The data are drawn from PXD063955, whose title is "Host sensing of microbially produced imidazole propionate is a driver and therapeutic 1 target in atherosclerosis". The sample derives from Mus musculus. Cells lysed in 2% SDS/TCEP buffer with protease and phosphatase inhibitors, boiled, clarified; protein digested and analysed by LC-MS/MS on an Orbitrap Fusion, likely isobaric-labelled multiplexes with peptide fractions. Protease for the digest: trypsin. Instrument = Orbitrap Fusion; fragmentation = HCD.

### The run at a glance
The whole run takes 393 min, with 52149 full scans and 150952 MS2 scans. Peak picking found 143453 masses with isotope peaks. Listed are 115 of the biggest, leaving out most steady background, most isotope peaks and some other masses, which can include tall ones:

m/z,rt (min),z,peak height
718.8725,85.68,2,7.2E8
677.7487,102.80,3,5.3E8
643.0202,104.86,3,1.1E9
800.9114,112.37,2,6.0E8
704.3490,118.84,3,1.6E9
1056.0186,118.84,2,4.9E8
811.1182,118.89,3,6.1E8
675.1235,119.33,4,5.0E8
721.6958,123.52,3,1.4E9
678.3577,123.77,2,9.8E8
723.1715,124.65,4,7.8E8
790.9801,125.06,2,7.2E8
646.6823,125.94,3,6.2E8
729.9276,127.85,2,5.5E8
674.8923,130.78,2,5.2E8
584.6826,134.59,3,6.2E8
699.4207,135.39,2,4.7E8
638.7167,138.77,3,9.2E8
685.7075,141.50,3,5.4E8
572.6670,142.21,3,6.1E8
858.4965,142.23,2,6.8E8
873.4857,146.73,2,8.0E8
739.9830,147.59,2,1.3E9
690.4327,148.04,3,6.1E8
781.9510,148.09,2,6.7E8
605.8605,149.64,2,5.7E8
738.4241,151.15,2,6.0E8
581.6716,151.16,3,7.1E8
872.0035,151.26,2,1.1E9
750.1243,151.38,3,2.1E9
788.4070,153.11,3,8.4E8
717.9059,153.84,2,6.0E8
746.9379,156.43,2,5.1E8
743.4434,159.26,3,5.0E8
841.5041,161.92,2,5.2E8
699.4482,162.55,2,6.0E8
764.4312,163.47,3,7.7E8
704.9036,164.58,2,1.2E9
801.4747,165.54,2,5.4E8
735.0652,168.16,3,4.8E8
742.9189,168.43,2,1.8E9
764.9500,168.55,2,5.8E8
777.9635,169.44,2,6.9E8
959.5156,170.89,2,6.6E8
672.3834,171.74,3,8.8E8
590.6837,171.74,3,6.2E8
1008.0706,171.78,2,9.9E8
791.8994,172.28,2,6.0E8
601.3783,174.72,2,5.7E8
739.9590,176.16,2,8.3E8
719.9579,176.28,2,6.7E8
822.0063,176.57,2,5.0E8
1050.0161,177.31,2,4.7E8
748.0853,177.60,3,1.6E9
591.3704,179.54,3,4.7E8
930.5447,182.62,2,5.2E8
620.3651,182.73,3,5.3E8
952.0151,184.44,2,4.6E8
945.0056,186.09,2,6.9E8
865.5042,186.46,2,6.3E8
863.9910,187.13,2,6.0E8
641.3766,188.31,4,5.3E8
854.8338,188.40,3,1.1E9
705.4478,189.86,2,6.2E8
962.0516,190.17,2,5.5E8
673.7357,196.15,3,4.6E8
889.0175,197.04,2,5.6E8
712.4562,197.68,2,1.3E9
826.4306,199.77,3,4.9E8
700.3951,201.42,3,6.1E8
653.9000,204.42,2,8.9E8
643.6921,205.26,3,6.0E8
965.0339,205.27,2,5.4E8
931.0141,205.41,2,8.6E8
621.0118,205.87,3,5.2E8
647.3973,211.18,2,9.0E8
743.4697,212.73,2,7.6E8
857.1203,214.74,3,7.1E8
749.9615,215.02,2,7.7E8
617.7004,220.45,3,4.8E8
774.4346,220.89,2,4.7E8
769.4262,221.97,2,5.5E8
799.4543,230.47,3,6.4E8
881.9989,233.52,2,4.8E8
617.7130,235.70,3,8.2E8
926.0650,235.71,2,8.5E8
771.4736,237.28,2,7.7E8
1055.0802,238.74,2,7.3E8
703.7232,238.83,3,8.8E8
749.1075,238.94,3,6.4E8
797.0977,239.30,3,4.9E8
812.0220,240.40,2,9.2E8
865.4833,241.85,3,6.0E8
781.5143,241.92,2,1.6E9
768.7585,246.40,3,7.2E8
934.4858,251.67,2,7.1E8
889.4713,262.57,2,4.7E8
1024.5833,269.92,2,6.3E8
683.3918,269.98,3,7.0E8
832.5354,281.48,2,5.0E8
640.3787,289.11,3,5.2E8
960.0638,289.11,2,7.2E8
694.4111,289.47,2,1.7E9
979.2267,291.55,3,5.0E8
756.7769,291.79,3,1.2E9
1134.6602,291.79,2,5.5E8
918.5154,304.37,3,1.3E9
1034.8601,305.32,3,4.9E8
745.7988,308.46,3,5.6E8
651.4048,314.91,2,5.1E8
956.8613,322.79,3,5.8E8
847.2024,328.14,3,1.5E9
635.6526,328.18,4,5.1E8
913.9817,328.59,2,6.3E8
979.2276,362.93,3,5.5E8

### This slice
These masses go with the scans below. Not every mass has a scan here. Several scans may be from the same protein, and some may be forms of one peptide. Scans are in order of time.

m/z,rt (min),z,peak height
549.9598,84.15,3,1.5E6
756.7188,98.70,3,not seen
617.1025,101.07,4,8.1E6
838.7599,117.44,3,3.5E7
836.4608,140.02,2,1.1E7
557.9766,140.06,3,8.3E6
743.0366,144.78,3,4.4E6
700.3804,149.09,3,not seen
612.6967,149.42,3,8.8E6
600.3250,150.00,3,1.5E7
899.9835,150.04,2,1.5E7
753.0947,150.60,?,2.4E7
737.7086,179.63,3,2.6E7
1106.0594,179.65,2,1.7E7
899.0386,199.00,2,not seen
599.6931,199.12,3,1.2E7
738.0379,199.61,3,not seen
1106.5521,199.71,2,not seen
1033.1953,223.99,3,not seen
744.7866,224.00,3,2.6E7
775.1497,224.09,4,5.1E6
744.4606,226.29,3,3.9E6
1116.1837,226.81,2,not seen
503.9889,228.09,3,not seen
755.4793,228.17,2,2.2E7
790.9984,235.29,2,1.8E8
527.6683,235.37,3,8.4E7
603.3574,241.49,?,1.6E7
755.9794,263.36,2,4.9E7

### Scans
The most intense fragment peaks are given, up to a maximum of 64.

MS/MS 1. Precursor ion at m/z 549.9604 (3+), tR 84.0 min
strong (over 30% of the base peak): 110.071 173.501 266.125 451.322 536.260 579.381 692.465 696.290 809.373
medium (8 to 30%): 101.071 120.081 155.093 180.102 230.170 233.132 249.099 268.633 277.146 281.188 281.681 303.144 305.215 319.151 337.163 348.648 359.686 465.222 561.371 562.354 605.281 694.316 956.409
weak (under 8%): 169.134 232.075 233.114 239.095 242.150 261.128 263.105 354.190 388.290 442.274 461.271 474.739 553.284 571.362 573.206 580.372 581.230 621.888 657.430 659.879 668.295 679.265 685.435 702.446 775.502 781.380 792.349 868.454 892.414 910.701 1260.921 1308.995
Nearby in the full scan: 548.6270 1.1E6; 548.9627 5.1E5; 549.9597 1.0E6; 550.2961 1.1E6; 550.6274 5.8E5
Assigned peaks: no ion series assigned
Top hit: no reliable match

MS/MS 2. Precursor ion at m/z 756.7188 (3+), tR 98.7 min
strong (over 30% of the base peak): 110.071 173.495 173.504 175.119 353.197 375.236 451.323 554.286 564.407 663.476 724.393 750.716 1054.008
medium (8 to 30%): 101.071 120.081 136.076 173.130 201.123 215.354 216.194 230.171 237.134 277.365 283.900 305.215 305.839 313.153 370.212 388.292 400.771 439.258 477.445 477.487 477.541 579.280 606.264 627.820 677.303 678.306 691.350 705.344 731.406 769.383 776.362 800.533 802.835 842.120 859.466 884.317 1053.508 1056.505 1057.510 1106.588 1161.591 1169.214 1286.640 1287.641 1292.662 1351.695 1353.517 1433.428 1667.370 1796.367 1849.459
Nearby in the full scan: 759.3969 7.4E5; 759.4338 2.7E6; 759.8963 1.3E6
Assigned peaks: y1+ +R = 175.119, y3+ +SL = 375.236, y6+ +LQD = 731.406, y7+ +Q = 859.466, y10+ +SSQ = 1161.591, b3++ +[TMTpro]-RED = 353.197, b7++ = 554.286, b10++ +SSQ = 705.344, b11++ +Q = 769.383, p-H2O+++ = 750.716, int. QQL = 370.212, imm(Q) = 101.071, tag ion = 305.215
Top hit: [TMTpro]-REDSLSDSSQQLQDSLR
Probability correct: 90%
Protein: ELKS/Rab6-interacting/CAST family member 1 (Erc1, Q99MI1)

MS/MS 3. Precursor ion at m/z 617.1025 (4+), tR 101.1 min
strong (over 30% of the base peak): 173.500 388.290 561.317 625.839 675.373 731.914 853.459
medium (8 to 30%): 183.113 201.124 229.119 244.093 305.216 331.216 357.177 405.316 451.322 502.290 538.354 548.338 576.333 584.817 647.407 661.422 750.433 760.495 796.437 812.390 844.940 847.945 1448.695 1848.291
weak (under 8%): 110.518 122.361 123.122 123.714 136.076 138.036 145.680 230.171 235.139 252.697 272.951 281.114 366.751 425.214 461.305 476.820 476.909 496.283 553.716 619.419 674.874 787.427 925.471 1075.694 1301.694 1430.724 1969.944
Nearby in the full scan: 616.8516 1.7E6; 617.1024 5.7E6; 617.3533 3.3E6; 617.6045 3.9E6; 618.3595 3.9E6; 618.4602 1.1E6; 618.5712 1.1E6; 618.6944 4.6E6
Assigned peaks: y1+ +K[TMTpro] = 451.322, y2+ +S = 538.354, y4+ +PD = 750.433, y7++ +TNR = 561.317, y8++ +E = 625.839, y9++ +V = 675.373, y10++ +I = 731.914, y11++ +E = 796.437, y12++ +N = 853.459, b2+ +ID = 229.119, b3+ +K[TMTpro] = 661.422, b3++ = 331.216, b4+ +V = 760.495, b6++ +NE = 502.290, y11-H2O++ = 787.427, y12-NH3++ = 844.940, a2+ = 201.124, int. NE = 244.093, int. NEI = 357.177, int. DK[TMTpro] = 548.338, int. DK[TMTpro]V = 647.407, tag ion = 305.216
Top hit: IDK[TMTpro]VNEIVETNRPDSK[TMTpro]
Probability correct: 99%
Protein: 26S proteasome non-ATPase regulatory subunit 6 (Psmd6, Q99JI4)

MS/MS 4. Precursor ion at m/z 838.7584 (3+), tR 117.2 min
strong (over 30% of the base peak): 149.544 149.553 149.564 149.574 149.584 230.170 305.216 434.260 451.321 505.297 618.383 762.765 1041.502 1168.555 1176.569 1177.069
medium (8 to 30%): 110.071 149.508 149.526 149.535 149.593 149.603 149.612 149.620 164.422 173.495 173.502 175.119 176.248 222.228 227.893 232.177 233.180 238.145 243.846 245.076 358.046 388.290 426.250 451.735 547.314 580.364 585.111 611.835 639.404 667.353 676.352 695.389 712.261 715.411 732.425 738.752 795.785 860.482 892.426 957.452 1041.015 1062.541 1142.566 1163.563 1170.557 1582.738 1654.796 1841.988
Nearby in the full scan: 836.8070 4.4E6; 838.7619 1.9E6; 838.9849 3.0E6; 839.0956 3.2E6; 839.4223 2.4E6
Assigned peaks: y1+ +K[TMTpro] = 451.321, y2+ +E = 580.364, y3+ +D = 695.389, y4++ +R = 426.250, y6++ +LE = 547.314, y7++ +E = 611.835, y8++ +E = 676.352, y11+ +GMD = 1654.796, y15++ = 1041.015, b1+ +[TMTpro]-E = 434.260, b2+ +A = 505.297, b3+ +I = 618.383, b4+ +N = 732.425, b5+ +Q = 860.482, b8+ +GMD = 1163.563, y8-H2O++ = 667.353, tag ion = 305.216
Top hit: [TMTpro]-EAINQGMDEELERDEK[TMTpro]
Probability correct: 99%
Protein: Pyruvate dehydrogenase E1 component subunit beta, mitochondrial (Pdhb, Q9D051)

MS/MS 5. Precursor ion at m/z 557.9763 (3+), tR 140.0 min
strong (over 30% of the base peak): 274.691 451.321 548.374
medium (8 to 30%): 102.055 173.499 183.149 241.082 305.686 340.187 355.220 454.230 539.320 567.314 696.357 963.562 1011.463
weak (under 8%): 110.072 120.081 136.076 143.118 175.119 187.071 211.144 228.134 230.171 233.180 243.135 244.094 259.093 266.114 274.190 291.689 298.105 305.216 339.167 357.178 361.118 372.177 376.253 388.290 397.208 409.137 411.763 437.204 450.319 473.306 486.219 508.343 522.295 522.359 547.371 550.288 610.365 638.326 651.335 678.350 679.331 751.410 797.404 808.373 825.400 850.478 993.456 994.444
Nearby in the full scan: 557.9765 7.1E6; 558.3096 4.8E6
Assigned peaks: y1+ +K[TMTpro] = 451.321, y2+ +P = 548.374, y2++ = 274.691, b2+ +PL = 211.144, b3+ +E = 340.187, b4+ +N = 454.230, b5+ +L = 567.314, b6+ +E = 696.357, b7+ +E = 825.400, b9+ +EG = 1011.463, b4-NH3+ = 437.204, b5-NH3+ = 550.288, b6-H2O+ = 678.350, b6-NH3+ = 679.331, b7-NH3+ = 808.373, b9-H2O+ = 993.456, b9-NH3+ = 994.444, a2+ = 183.149, a5+ = 539.320, a7+ = 797.404, int. EG = 187.071, int. NL = 228.134, int. EE-H2O = 241.082, int. LE = 243.135, int. EN = 244.094, int. EE = 259.093, int. LEN-H2O = 339.167, int. LEN = 357.178, int. LEE = 372.177, int. EGLP = 397.208, int. ENLE = 486.219, imm(E) = 102.055, tag ion = 305.216
Top hit: PLENLEEEGLPK[TMTpro]
Probability correct: 99%
Protein: 26S proteasome non-ATPase regulatory subunit 6 (Psmd6, Q99JI4)

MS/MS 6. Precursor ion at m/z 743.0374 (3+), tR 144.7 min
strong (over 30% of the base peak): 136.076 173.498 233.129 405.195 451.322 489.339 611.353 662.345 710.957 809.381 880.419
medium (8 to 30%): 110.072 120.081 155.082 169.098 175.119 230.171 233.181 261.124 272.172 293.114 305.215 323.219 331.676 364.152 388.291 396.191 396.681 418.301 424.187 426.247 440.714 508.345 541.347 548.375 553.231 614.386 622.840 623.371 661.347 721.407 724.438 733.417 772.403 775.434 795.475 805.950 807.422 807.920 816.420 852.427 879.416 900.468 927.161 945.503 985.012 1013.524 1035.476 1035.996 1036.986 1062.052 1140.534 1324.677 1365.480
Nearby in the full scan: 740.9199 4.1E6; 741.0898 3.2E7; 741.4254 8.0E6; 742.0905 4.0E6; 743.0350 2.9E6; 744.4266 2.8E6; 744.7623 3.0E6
Assigned peaks: y1+ +K[TMTpro] = 451.322, y2+ +C[Carbamidomethyl] = 611.353, y3+ +L = 724.438, y4+ +A = 795.475, b3+ +[TMTpro]-ENN = 662.345, b4+ +M[Oxidation] = 809.381, b5+ +A = 880.419, b7+ +PY = 1140.534, b5-CH4SO+ = 816.420, a5+ = 852.427, int. YEA = 364.152, int. PYY = 424.187, int. PYYE = 553.231, imm(Y) = 136.076, tag ion = 305.215
Top hit: [TMTpro]-ENNM[Oxidation]APYYEALC[Carbamidomethyl]K[TMTpro]
Probability correct: 99%
Protein: 26S proteasome non-ATPase regulatory subunit 6 (Psmd6, Q99JI4)

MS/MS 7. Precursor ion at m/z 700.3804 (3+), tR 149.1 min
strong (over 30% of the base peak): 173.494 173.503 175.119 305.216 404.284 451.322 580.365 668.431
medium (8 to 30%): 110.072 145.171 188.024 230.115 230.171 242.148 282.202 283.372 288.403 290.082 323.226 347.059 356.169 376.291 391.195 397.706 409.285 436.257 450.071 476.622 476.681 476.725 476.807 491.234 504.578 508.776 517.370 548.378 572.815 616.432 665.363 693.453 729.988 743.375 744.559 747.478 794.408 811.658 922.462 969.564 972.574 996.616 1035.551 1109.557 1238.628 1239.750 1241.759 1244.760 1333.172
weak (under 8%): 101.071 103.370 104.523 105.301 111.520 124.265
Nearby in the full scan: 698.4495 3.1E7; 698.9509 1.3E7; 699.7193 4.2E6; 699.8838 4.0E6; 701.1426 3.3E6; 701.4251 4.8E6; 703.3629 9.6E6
Assigned peaks: y1+ +K[TMTpro] = 451.322, y2+ +E = 580.365, y3+ +L = 693.453, b1+ +[TMTpro]-M = 436.257, b3+ +TQ = 665.363, b4+ +E = 794.408, b5+ +Q = 922.462, b6+ +L = 1035.551, imm(Q) = 101.071, tag ion = 305.216
Top hit: [TMTpro]-MTQEQLQNELEK[TMTpro]
Probability correct: 99%
Protein: ELKS/Rab6-interacting/CAST family member 1 (Erc1, Q99MI1)

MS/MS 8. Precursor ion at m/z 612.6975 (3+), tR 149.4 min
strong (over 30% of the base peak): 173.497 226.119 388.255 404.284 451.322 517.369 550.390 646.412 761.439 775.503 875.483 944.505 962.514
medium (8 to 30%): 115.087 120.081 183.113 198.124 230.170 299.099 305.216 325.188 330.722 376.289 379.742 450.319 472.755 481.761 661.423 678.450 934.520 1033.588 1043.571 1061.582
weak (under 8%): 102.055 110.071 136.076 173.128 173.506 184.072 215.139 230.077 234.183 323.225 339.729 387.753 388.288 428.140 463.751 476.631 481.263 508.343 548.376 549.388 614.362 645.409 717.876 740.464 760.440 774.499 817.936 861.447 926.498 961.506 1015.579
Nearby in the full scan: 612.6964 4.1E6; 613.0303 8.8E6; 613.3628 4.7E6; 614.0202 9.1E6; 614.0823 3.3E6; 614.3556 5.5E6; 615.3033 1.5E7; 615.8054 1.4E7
Assigned peaks: y1+ +K[TMTpro] = 451.322, y2+ +V = 550.390, y3+ +Q = 678.450, y3++ = 339.729, y4+ +P = 775.503, y4++ = 388.255, b1+ +[TMTpro]-V = 404.284, b2+ +L = 517.369, b3+ +E = 646.412, b4+ +D = 761.439, b5+ +N = 875.483, b6+ +S = 962.514, b7+ +V = 1061.582, y3-NH3+ = 661.423, y4-NH3++ = 379.742, b6-H2O+ = 944.505, b7-H2O+ = 1043.571, a1+ = 376.289, a6+ = 934.520, a7+ = 1033.588, int. PQ-CO = 198.124, int. PQ = 226.119, int. DN = 230.077, int. VPQ = 325.188, imm(E) = 102.055, tag ion = 305.216
Top hit: [TMTpro]-VLEDNSVPQVK[TMTpro]
Probability correct: 99%
Protein: Pyruvate dehydrogenase E1 component subunit beta, mitochondrial (Pdhb, Q9D051)

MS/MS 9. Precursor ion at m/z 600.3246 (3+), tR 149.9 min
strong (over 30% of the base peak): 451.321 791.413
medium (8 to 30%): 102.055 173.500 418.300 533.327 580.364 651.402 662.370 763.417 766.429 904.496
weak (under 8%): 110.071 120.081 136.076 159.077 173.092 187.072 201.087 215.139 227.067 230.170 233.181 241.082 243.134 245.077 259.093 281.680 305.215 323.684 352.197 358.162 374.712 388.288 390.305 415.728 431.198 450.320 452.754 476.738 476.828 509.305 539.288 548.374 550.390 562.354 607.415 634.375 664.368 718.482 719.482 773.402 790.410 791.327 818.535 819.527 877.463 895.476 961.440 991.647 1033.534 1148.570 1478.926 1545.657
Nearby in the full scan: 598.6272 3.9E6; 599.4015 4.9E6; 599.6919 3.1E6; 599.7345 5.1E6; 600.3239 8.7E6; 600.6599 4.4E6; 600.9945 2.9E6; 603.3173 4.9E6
Assigned peaks: y1+ +K[TMTpro] = 451.321, y2+ +E = 580.364, y3+ +A = 651.402, y4+ +D = 766.429, y5+ +E = 895.476, b1+ +[TMTpro]-L = 418.300, b2+ +D = 533.327, b3+ +E = 662.370, b4+ +E = 791.413, b5+ +L = 904.496, b6+ +E = 1033.534, b7+ +D = 1148.570, y2-H2O+ = 562.354, y2-H2O++ = 281.680, y4-H2O++ = 374.712, y5-H2O+ = 877.463, b4-H2O+ = 773.402, a1+ = 390.305, a3+ = 634.375, a4+ = 763.417, int. DA-CO = 159.077, int. AE-CO = 173.092, int. DA = 187.072, int. AE = 201.087, int. EL-CO = 215.139, int. DE-H2O = 227.067, int. EE-H2O = 241.082, int. EL = 243.134, int. DE = 245.077, int. EE = 259.093, int. LED = 358.162, imm(E) = 102.055, tag ion = 305.215
Top hit: [TMTpro]-LDEELEDAEK[TMTpro]
Probability correct: 99%
Protein: 26S proteasome non-ATPase regulatory subunit 6 (Psmd6, Q99JI4)

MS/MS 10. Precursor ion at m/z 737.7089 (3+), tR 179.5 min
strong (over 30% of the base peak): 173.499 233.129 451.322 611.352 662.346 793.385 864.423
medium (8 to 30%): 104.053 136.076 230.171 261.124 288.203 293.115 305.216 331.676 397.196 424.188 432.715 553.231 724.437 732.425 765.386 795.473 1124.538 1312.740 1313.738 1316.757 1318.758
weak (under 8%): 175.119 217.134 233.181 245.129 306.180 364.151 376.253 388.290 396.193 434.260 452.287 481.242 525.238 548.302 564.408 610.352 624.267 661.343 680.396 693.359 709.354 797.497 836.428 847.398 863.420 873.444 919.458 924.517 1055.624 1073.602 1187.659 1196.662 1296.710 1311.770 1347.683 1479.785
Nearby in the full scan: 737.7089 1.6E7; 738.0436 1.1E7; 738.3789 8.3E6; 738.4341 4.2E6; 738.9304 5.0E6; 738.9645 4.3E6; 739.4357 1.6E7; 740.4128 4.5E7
Relative to scan 6, this peptide measures about 15.99 Da lighter. Shared peaks include that scan's b3+, y1+, y2+, y3+ and y4+. Shifted by that mass: that scan's b4+ to 793.385, b5+ to 864.423, b7+ to 1124.538.
Assigned peaks: y1+ +K[TMTpro] = 451.322, y2+ +C[Carbamidomethyl] = 611.352, y2++ = 306.180, y3+ +L = 724.437, y4+ +A = 795.473, y5+ +E = 924.517, b1+ +[TMTpro]-E = 434.260, b2+ +N = 548.302, b3+ +N = 662.346, b4+ +M = 793.385, b5+ +A = 864.423, b7+ +PY = 1124.538, b5-NH3+ = 847.398, a4+ = 765.386, a5+ = 836.428, int. PY-CO = 233.129, int. PY = 261.124, int. YE = 293.115, int. YEA = 364.151, int. PYY = 424.188, int. PYYE = 553.231, int. PYYEA = 624.267, imm(M) = 104.053, imm(Y) = 136.076, tag ion = 305.216
Top hit: [TMTpro]-ENNMAPYYEALC[Carbamidomethyl]K[TMTpro]
Probability correct: 99%
Protein: 26S proteasome non-ATPase regulatory subunit 6 (Psmd6, Q99JI4)

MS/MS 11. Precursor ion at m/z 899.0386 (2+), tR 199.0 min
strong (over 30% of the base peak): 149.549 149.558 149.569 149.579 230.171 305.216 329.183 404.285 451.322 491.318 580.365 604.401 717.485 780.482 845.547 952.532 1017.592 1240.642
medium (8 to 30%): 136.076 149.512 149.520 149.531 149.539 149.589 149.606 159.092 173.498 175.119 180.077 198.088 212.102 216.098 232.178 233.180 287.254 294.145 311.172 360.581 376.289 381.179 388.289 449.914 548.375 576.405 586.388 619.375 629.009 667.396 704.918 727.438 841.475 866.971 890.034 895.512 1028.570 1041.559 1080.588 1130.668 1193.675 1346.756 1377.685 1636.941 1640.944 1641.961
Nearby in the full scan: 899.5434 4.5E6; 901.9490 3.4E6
Assigned peaks: y1+ +K[TMTpro] = 451.322, y2+ +E = 580.365, y3+ +S = 667.396, y4+ +L = 780.482, y5+ +D = 895.512, y6+ +G = 952.532, y7+ +Q = 1080.588, y8+ +L = 1193.675, b1+ +[TMTpro]-V = 404.285, b2+ +S = 491.318, b3+ +L = 604.401, b4+ +L = 717.485, b5+ +Q = 845.547, b7+ +GD = 1017.592, b8+ +L = 1130.668, b10+ +SE = 1346.756, b3-H2O+ = 586.388, a1+ = 376.289, a3+ = 576.405, p-H2O++ = 890.034, tag ion = 305.216
Top hit: [TMTpro]-VSLLQGDLSEK[TMTpro]
Probability correct: 99%
Protein: ELKS/Rab6-interacting/CAST family member 1 (Erc1, Q99MI1)

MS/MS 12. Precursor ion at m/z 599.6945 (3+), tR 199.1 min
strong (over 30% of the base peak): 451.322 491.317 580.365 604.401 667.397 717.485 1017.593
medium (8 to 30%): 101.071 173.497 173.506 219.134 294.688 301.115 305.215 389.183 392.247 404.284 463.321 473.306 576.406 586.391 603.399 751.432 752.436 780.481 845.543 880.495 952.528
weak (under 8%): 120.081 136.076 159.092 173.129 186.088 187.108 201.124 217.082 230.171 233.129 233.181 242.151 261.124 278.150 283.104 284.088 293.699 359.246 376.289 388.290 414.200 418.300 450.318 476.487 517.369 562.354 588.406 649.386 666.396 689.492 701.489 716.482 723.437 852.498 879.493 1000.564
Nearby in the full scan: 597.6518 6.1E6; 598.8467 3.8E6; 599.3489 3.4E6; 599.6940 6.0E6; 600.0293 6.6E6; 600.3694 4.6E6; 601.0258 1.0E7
The same neutral mass as scan 11, at another charge and at about the same time. The peaks in common include that scan's b4+, b5+, b7+, y1+, y2+, y3+, y4+ and y6+.
Assigned peaks: y1+ +K[TMTpro] = 451.322, y2+ +E = 580.365, y3+ +S = 667.397, y4+ +L = 780.481, y6+ +GD = 952.528, b1+ +[TMTpro]-V = 404.284, b2+ +S = 491.317, b3+ +L = 604.401, b4+ +L = 717.485, b5+ +Q = 845.543, b7+ +GD = 1017.593, y2-H2O+ = 562.354, y3-H2O+ = 649.386, b2-H2O+ = 473.306, b3-H2O+ = 586.391, b7-NH3+ = 1000.564, a1+ = 376.289, a2+ = 463.321, a3+ = 576.406, a4+ = 689.492, int. SL-CO = 173.129, int. QG = 186.088, int. SL = 201.124, int. SE = 217.082, int. LQ = 242.151, int. QGD = 301.115, int. LQGD = 414.200, imm(Q) = 101.071, tag ion = 305.215
Top hit: [TMTpro]-VSLLQGDLSEK[TMTpro]
Probability correct: 99%
Protein: ELKS/Rab6-interacting/CAST family member 1 (Erc1, Q99MI1)

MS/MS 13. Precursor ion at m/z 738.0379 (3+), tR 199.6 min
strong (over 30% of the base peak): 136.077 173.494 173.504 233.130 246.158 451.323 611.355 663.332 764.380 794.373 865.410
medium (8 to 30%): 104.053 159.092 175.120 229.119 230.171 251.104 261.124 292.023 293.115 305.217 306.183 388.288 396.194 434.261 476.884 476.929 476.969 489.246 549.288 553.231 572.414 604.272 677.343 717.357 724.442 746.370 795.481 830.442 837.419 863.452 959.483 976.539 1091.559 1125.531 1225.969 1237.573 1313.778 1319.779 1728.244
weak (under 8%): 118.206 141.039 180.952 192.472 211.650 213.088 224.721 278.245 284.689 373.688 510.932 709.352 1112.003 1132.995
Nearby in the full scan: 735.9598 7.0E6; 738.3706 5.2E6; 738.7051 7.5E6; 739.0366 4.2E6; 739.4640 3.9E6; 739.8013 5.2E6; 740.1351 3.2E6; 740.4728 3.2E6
Compared with scan 10, this peptide measures about 0.99 Da heavier. Recurring here: scan 10's b1+, y1+, y2+, y2++, y3+ and y4+. Shifted by that mass: scan 10's b2+ to 549.288, b3+ to 663.332, b4+ to 794.373, b5+ to 865.410, b7+ to 1125.531.
Assigned peaks: y1+ +K[TMTpro] = 451.323, y2+ +C[Carbamidomethyl] = 611.355, y2++ = 306.183, y3+ +L = 724.442, y4+ +A = 795.481, b1+ +[TMTpro]-E = 434.261, b2+ +N[Deamidated] = 549.288, b3+ +N = 663.332, b4+ +M = 794.373, b5+ +A = 865.410, b7+ +PY = 1125.531, a5+ = 837.419, int. PYYE = 553.231, imm(M) = 104.053, imm(Y) = 136.077, tag ion = 305.217
Top hit: [TMTpro]-EN[Deamidated]NMAPYYEALC[Carbamidomethyl]K[TMTpro]
Probability correct: 95%
Protein: 26S proteasome non-ATPase regulatory subunit 6 (Psmd6, Q99JI4)

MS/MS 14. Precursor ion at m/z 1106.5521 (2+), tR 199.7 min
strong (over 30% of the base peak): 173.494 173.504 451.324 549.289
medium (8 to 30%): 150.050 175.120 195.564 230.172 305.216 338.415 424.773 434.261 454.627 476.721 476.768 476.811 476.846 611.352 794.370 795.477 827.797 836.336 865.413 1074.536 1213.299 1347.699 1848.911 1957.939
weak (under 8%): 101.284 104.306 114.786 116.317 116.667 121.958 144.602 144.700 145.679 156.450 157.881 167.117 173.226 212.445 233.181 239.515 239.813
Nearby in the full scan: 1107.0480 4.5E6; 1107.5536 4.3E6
Same neutral mass as scan 13, in a different charge state and at about the same time. Shared peaks include scan 13's b1+, b2+, b4+, b5+, y1+, y2+ and y4+.
Assigned peaks: y1+ +K[TMTpro] = 451.324, y2+ +C[Carbamidomethyl] = 611.352, y4+ +AL = 795.477, y8+ = 1347.699, b1+ +[TMTpro]-E = 434.261, b2+ +N[Deamidated] = 549.289, b4+ +NM = 794.370, b5+ +A = 865.413, tag ion = 305.216
Top hit: [TMTpro]-EN[Deamidated]NMAPYYEALC[Carbamidomethyl]K[TMTpro]
Probability correct: 98%
Protein: 26S proteasome non-ATPase regulatory subunit 6 (Psmd6, Q99JI4)

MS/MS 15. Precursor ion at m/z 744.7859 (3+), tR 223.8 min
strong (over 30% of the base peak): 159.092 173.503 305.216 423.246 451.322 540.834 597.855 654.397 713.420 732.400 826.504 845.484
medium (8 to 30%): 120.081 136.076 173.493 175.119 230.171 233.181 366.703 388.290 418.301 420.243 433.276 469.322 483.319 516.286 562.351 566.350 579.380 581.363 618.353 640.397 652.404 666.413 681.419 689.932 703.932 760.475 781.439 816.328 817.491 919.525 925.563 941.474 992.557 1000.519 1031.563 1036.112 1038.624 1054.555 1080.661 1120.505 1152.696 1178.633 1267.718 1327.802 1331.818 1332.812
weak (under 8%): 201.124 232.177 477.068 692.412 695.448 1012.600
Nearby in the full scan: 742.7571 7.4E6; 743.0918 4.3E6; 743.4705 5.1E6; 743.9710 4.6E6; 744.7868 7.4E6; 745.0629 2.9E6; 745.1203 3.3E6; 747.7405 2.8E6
Assigned peaks: y1+ +K[TMTpro] = 451.322, y2+ +D = 566.350, y3+ +F = 713.420, y4+ +L = 826.504, y5+ +V = 925.563, y7+ +NL = 1152.696, y8+ +N[Deamidated] = 1267.718, y8+++ = 423.246, b1+ +[TMTpro]-D = 420.243, b3++ +K[TMTpro]L = 483.319, b4+ +N[Deamidated] = 1080.661, b4++ = 540.834, b5++ +N = 597.855, b6++ +L = 654.397, b7++ +V = 703.932, b8++ +L = 760.475, imm(F) = 120.081, tag ion = 305.216
Top hit: [TMTpro]-DK[TMTpro]LN[Deamidated]NLVLFDK[TMTpro]
Probability correct: 99%
Protein: Small ribosomal subunit protein eS25 (Rps25, P62852)

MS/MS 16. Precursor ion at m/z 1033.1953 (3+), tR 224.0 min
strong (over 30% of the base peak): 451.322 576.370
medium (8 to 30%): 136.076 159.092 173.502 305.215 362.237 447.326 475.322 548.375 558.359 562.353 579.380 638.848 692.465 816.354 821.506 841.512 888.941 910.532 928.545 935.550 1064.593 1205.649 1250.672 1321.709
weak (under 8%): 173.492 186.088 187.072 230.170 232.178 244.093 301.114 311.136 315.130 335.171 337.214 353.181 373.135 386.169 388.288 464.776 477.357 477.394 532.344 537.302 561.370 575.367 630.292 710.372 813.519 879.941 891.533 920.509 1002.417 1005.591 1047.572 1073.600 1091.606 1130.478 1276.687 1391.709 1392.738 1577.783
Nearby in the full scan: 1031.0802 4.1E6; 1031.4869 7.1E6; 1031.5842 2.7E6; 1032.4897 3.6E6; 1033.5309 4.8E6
Assigned peaks: y1+ +K[TMTpro] = 451.322, y2+ +Q = 579.380, y3+ +L = 692.465, y4+ +E = 821.506, y5+ +N = 935.550, y6+ +E = 1064.593, y7+ +W = 1250.672, y8+ +A = 1321.709, y9+ +A = 1392.738, b1+ +[TMTpro]-G = 362.237, b2+ +L = 475.322, b3+ +T = 576.370, b6+ +PPA = 841.512, b7+ +S = 928.545, b8+ +Y = 1091.606, b9+ +N = 1205.649, b10+ +A = 1276.687, b11+ +D = 1391.709, b13+ +GE = 1577.783, y2-H2O+ = 561.370, y2-NH3+ = 562.353, y6-NH3+ = 1047.572, b3-H2O+ = 558.359, b7-H2O+ = 910.532, b8-H2O+ = 1073.600, a2+ = 447.326, a3+ = 548.375, a6+ = 813.519, int. NA = 186.088, int. AD = 187.072, int. EN = 244.093, int. NAD = 301.114, int. GEQ = 315.130, int. PPAS = 353.181, int. ENE = 373.135, int. GEQA = 386.169, int. PPASYN = 630.292, imm(Y) = 136.076, imm(W) = 159.092, tag ion = 305.215
Top hit: [TMTpro]-GLTPPASYNADGEQAAWENELQK[TMTpro]
Probability correct: 99%
Protein: a variant or close relative of ELKS/Rab6-interacting/CAST family member 1 (Erc1, Q99MI1)

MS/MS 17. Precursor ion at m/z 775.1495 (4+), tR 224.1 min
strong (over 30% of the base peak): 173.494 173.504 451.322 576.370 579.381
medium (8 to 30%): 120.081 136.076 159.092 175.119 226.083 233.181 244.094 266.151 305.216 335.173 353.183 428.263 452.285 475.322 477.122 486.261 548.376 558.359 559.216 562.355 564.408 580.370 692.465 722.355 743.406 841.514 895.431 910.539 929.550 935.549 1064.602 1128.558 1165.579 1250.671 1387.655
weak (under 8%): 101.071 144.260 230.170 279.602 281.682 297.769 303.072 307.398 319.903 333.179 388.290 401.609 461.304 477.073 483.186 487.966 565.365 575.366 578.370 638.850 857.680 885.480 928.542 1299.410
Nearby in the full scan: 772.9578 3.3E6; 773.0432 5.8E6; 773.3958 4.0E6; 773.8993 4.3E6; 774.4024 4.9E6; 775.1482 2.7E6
The same neutral mass as scan 16, at another charge and at about the same time. Shared peaks include that scan's b6+, b7+, y1+, y2+, y3+, y5+, y6+ and y7+.
Assigned peaks: y1+ +K[TMTpro] = 451.322, y2+ +Q = 579.381, y3+ +L = 692.465, y5+ +NE = 935.549, y6+ +E = 1064.602, y7+ +W = 1250.671, b2+ +[TMTpro]-GL = 475.322, b3+ +T = 576.370, b6+ +PPA = 841.514, b7+ +S = 928.542, y2-NH3+ = 562.355, y2-NH3++ = 281.682, b3-H2O+ = 558.359, b7-H2O+ = 910.539, a3+ = 548.376, int. EN-H2O = 226.083, int. EN = 244.094, int. PPA = 266.151, int. PPAS = 353.183, int. WENE = 559.216, imm(Q) = 101.071, imm(Y) = 136.076, imm(W) = 159.092, tag ion = 305.216, b7+ 13C = 929.550
Top hit: [TMTpro]-GLTPPASYNADGEQAAWENELQK[TMTpro]
Probability correct: 90%
Protein: a variant or close relative of ELKS/Rab6-interacting/CAST family member 1 (Erc1, Q99MI1)

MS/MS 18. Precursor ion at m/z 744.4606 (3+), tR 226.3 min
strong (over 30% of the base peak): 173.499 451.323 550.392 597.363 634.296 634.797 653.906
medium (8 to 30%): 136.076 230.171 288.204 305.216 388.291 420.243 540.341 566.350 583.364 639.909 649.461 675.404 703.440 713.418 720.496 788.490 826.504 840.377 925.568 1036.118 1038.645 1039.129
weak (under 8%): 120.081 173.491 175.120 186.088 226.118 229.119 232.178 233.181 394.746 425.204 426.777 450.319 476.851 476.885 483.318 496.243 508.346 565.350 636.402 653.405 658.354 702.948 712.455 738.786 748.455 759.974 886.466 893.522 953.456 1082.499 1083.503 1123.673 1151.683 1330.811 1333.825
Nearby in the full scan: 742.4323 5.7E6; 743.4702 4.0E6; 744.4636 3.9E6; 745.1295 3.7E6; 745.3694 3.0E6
Relative to scan 15, this peptide measures about 0.98 Da lighter. The peaks in common include scan 15's b1+, b3++, y1+, y2+, y3+, y4+ and y5+. Moved by the same mass, divided by the ion's charge: that scan's b4++ to 540.341, b5++ to 597.363, b6++ to 653.906, b7++ to 703.440.
Assigned peaks: y1+ +K[TMTpro] = 451.323, y2+ +D = 566.350, y3+ +F = 713.418, y4+ +L = 826.504, y5+ +V = 925.568, b1+ +[TMTpro]-D = 420.243, b2++ +K[TMTpro] = 426.777, b3++ +L = 483.318, b4++ +N = 540.341, b5++ +N = 597.363, b6++ +L = 653.906, b7++ +V = 703.440, p-NH3+++ = 738.786, imm(F) = 120.081, tag ion = 305.216
Top hit: [TMTpro]-DK[TMTpro]LNNLVLFDK[TMTpro]
Probability correct: 99%
Protein: Small ribosomal subunit protein eS25 (Rps25, P62852)

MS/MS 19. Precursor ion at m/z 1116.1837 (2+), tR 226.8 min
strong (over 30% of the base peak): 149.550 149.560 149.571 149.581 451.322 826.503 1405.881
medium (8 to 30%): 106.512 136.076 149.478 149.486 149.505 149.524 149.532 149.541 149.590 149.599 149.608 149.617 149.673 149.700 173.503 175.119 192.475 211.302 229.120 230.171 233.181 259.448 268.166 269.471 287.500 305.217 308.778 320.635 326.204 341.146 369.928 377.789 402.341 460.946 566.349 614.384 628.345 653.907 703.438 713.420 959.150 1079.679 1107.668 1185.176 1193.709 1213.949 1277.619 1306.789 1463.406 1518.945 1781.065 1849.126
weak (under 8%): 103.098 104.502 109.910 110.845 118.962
The same neutral mass as scan 18, at another charge. The peaks in common include scan 18's b6++, b7++, y1+, y2+, y3+ and y4+.
Assigned peaks: y1+ +K[TMTpro] = 451.322, y2+ +D = 566.349, y3+ +F = 713.420, y4+ +L = 826.503, b4+ = 1079.679, b5+ +N = 1193.709, b6+ +L = 1306.789, b6++ = 653.907, b7+ +V = 1405.881, b7++ = 703.438, b8+ +L = 1518.945, b10+ +FD = 1781.065, p-NH3++ = 1107.668, tag ion = 305.217
Top hit: [TMTpro]-DK[TMTpro]LNNLVLFDK[TMTpro]
Probability correct: 99%
Protein: Small ribosomal subunit protein eS25 (Rps25, P62852)

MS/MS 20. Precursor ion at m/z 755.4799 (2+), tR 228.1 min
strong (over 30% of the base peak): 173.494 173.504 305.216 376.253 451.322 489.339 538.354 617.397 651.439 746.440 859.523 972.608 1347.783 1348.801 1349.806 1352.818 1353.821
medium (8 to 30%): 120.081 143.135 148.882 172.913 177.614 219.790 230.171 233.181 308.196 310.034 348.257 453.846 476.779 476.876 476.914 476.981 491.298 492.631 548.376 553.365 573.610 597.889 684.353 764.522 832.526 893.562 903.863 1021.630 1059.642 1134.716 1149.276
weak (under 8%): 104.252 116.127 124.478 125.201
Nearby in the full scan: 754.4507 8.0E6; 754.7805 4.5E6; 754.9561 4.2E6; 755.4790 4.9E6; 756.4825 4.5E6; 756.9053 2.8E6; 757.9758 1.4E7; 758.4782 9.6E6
Assigned peaks: y1+ +K[TMTpro] = 451.322, y2+ +S = 538.354, y3+ +L = 651.439, y4+ +L = 764.522, y5+ +E = 893.562, y6+ +Q = 1021.630, y7+ +L = 1134.716, b1+ +[TMTpro]-A = 376.253, b2+ +L = 489.339, b3+ +Q = 617.397, b4+ +E = 746.440, b5+ +L = 859.523, b6+ +L = 972.608, b7+ +S = 1059.642, a1+ = 348.257, tag ion = 305.216
Top hit: [TMTpro]-ALQELLSK[TMTpro]
Probability correct: 99%
Protein: Small ribosomal subunit protein eS25 (Rps25, P62852)

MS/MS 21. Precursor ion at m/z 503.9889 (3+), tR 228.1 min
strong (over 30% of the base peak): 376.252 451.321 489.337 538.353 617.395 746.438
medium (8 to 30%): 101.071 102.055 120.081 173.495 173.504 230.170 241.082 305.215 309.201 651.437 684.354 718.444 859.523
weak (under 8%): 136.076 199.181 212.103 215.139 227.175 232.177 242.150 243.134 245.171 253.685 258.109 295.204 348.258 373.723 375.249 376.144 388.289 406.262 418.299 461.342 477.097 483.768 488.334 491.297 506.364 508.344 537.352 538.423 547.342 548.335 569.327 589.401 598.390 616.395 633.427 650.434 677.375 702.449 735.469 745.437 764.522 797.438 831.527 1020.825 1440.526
The same neutral mass as scan 20, at another charge and at about the same time. Recurring here: that scan's b2+, b3+, b4+, b5+, y1+, y2+, y3+ and y4+.
Assigned peaks: y1+ +K[TMTpro] = 451.321, y2+ +S = 538.353, y3+ +L = 651.437, y4+ +L = 764.522, b1+ +[TMTpro]-A = 376.252, b2+ +L = 489.337, b3+ +Q = 617.395, b4+ +E = 746.438, b5+ +L = 859.523, y3-H2O+ = 633.427, a1+ = 348.258, a2+ = 461.342, a3+ = 589.401, a4+ = 718.444, a5+ = 831.527, int. LL-CO = 199.181, int. EL-CO = 215.139, int. LL = 227.175, int. LQ = 242.150, int. EL = 243.134, int. QE = 258.109, imm(Q) = 101.071, imm(E) = 102.055, tag ion = 305.215
Top hit: [TMTpro]-ALQELLSK[TMTpro]
Probability correct: 99%
Protein: Small ribosomal subunit protein eS25 (Rps25, P62852)

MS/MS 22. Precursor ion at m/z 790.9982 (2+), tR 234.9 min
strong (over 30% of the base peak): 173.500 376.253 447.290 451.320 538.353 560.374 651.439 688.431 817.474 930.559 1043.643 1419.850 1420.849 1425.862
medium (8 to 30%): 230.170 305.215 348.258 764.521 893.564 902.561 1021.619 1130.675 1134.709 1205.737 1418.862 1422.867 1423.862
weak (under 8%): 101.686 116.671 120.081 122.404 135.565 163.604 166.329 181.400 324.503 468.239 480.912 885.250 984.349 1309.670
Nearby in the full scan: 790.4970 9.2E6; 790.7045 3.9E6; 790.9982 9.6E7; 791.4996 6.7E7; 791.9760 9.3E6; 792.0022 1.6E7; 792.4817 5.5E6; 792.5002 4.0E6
Relative to scan 20, this peptide measures about 71.04 Da heavier. The peaks in common include scan 20's b1+, y1+, y2+, y3+, y4+, y5+, y6+ and y7+. Moved by the same mass: scan 20's b2+ to 560.374 (b3+ here), b3+ to 688.431 (b4+ here), b4+ to 817.474 (b5+ here), b5+ to 930.559 (b6+ here), b6+ to 1043.643 (b7+ here).
Assigned peaks: y1+ +K[TMTpro] = 451.320, y2+ +S = 538.353, y3+ +L = 651.439, y4+ +L = 764.521, y5+ +E = 893.564, y6+ +Q = 1021.619, y7+ +L = 1134.709, y8+ +A = 1205.737, b1+ +[TMTpro]-A = 376.253, b2+ +A = 447.290, b3+ +L = 560.374, b4+ +Q = 688.431, b5+ +E = 817.474, b6+ +L = 930.559, b7+ +L = 1043.643, b8+ +S = 1130.675, a1+ = 348.258, a6+ = 902.561, tag ion = 305.215
Top hit: [TMTpro]-AALQELLSK[TMTpro]
Probability correct: 99%
Protein: Small ribosomal subunit protein eS25 (Rps25, P62852)

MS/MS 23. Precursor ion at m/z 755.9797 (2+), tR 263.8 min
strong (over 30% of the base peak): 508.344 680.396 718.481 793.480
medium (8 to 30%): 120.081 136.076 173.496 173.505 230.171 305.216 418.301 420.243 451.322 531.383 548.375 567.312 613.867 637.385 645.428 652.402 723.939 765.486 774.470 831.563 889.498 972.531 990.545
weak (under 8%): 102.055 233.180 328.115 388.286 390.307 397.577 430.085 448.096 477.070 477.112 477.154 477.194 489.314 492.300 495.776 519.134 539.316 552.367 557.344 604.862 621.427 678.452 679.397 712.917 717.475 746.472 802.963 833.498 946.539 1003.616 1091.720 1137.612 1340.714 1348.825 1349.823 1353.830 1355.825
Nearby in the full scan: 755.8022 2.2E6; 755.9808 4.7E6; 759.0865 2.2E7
Assigned peaks: y1+ +K[TMTpro] = 451.322, y2+ +G = 508.344, y3+ +I = 621.427, y4+ +P = 718.481, y5+ +I = 831.563, y7+ +FL = 1091.720, b1+ +[TMTpro]-D = 420.243, b2+ +F = 567.312, b3+ +L = 680.396, b4+ +I = 793.480, b6+ +PI = 1003.616, a2+ = 539.316, a3+ = 652.402, a4+ = 765.486, imm(F) = 120.081, tag ion = 305.216
Top hit: [TMTpro]-DFLIPIGK[TMTpro]
Probability correct: 99%
Protein: Pyruvate dehydrogenase E1 component subunit beta, mitochondrial (Pdhb, Q9D051)

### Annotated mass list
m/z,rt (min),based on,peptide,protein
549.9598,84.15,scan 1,not assigned,-
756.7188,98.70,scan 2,[TMTpro]-REDSLSDSSQQLQDSLR,Erc1
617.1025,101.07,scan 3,IDK[TMTpro]VNEIVETNRPDSK[TMTpro],Psmd6
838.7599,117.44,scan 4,[TMTpro]-EAINQGMDEELERDEK[TMTpro],Pdhb
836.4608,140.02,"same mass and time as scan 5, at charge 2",PLENLEEEGLPK[TMTpro],Psmd6
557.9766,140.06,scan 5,PLENLEEEGLPK[TMTpro],Psmd6
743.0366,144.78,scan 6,[TMTpro]-ENNM[Oxidation]APYYEALC[Carbamidomethyl]K[TMTpro],Psmd6
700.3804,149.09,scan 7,[TMTpro]-MTQEQLQNELEK[TMTpro],Erc1
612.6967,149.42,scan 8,[TMTpro]-VLEDNSVPQVK[TMTpro],Pdhb
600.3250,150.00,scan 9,[TMTpro]-LDEELEDAEK[TMTpro],Psmd6
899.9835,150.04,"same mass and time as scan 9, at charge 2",[TMTpro]-LDEELEDAEK[TMTpro],Psmd6
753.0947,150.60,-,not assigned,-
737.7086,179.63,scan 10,[TMTpro]-ENNMAPYYEALC[Carbamidomethyl]K[TMTpro],Psmd6
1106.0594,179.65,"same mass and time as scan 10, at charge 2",[TMTpro]-ENNMAPYYEALC[Carbamidomethyl]K[TMTpro],Psmd6
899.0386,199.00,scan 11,[TMTpro]-VSLLQGDLSEK[TMTpro],Erc1
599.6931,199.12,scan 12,[TMTpro]-VSLLQGDLSEK[TMTpro],Erc1
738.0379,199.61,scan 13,[TMTpro]-EN[Deamidated]NMAPYYEALC[Carbamidomethyl]K[TMTpro],Psmd6
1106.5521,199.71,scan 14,[TMTpro]-EN[Deamidated]NMAPYYEALC[Carbamidomethyl]K[TMTpro],Psmd6
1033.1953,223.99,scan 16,[TMTpro]-GLTPPASYNADGEQAAWENELQK[TMTpro],a variant or close relative of Erc1
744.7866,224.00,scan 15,[TMTpro]-DK[TMTpro]LN[Deamidated]NLVLFDK[TMTpro],Rps25
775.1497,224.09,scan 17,[TMTpro]-GLTPPASYNADGEQAAWENELQK[TMTpro],a variant or close relative of Erc1
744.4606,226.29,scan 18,[TMTpro]-DK[TMTpro]LNNLVLFDK[TMTpro],Rps25
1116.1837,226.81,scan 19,[TMTpro]-DK[TMTpro]LNNLVLFDK[TMTpro],Rps25
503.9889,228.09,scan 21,[TMTpro]-ALQELLSK[TMTpro],Rps25
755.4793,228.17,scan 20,[TMTpro]-ALQELLSK[TMTpro],Rps25
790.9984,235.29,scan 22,[TMTpro]-AALQELLSK[TMTpro],Rps25
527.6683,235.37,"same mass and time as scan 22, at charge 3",[TMTpro]-AALQELLSK[TMTpro],Rps25
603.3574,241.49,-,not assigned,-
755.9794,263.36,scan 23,[TMTpro]-DFLIPIGK[TMTpro],Pdhb

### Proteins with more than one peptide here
- Scans 2, 7, 11, 12, 16 and 17: 4 peptides of ELKS/Rab6-interacting/CAST family member 1 (Erc1, Q99MI1) or of its close relatives.
- Scans 3, 5, 6, 9, 10, 13 and 14: 4 peptides of 26S proteasome non-ATPase regulatory subunit 6 (Psmd6, Q99JI4). These scans cover residues 2-13, 47-59, 84-93 and 347-362 of its 389 residues.
- Scans 4, 8 and 23: 3 peptides of Pyruvate dehydrogenase E1 component subunit beta, mitochondrial (Pdhb, Q9D051). These scans cover residues 37-52, 220-227 and 337-347 of its 359 residues.
- Scans 15, 18, 19, 20, 21 and 22: 3 peptides of Small ribosomal subunit protein eS25 (Rps25, P62852). These scans cover residues 42-52 and 86-94 of its 125 residues.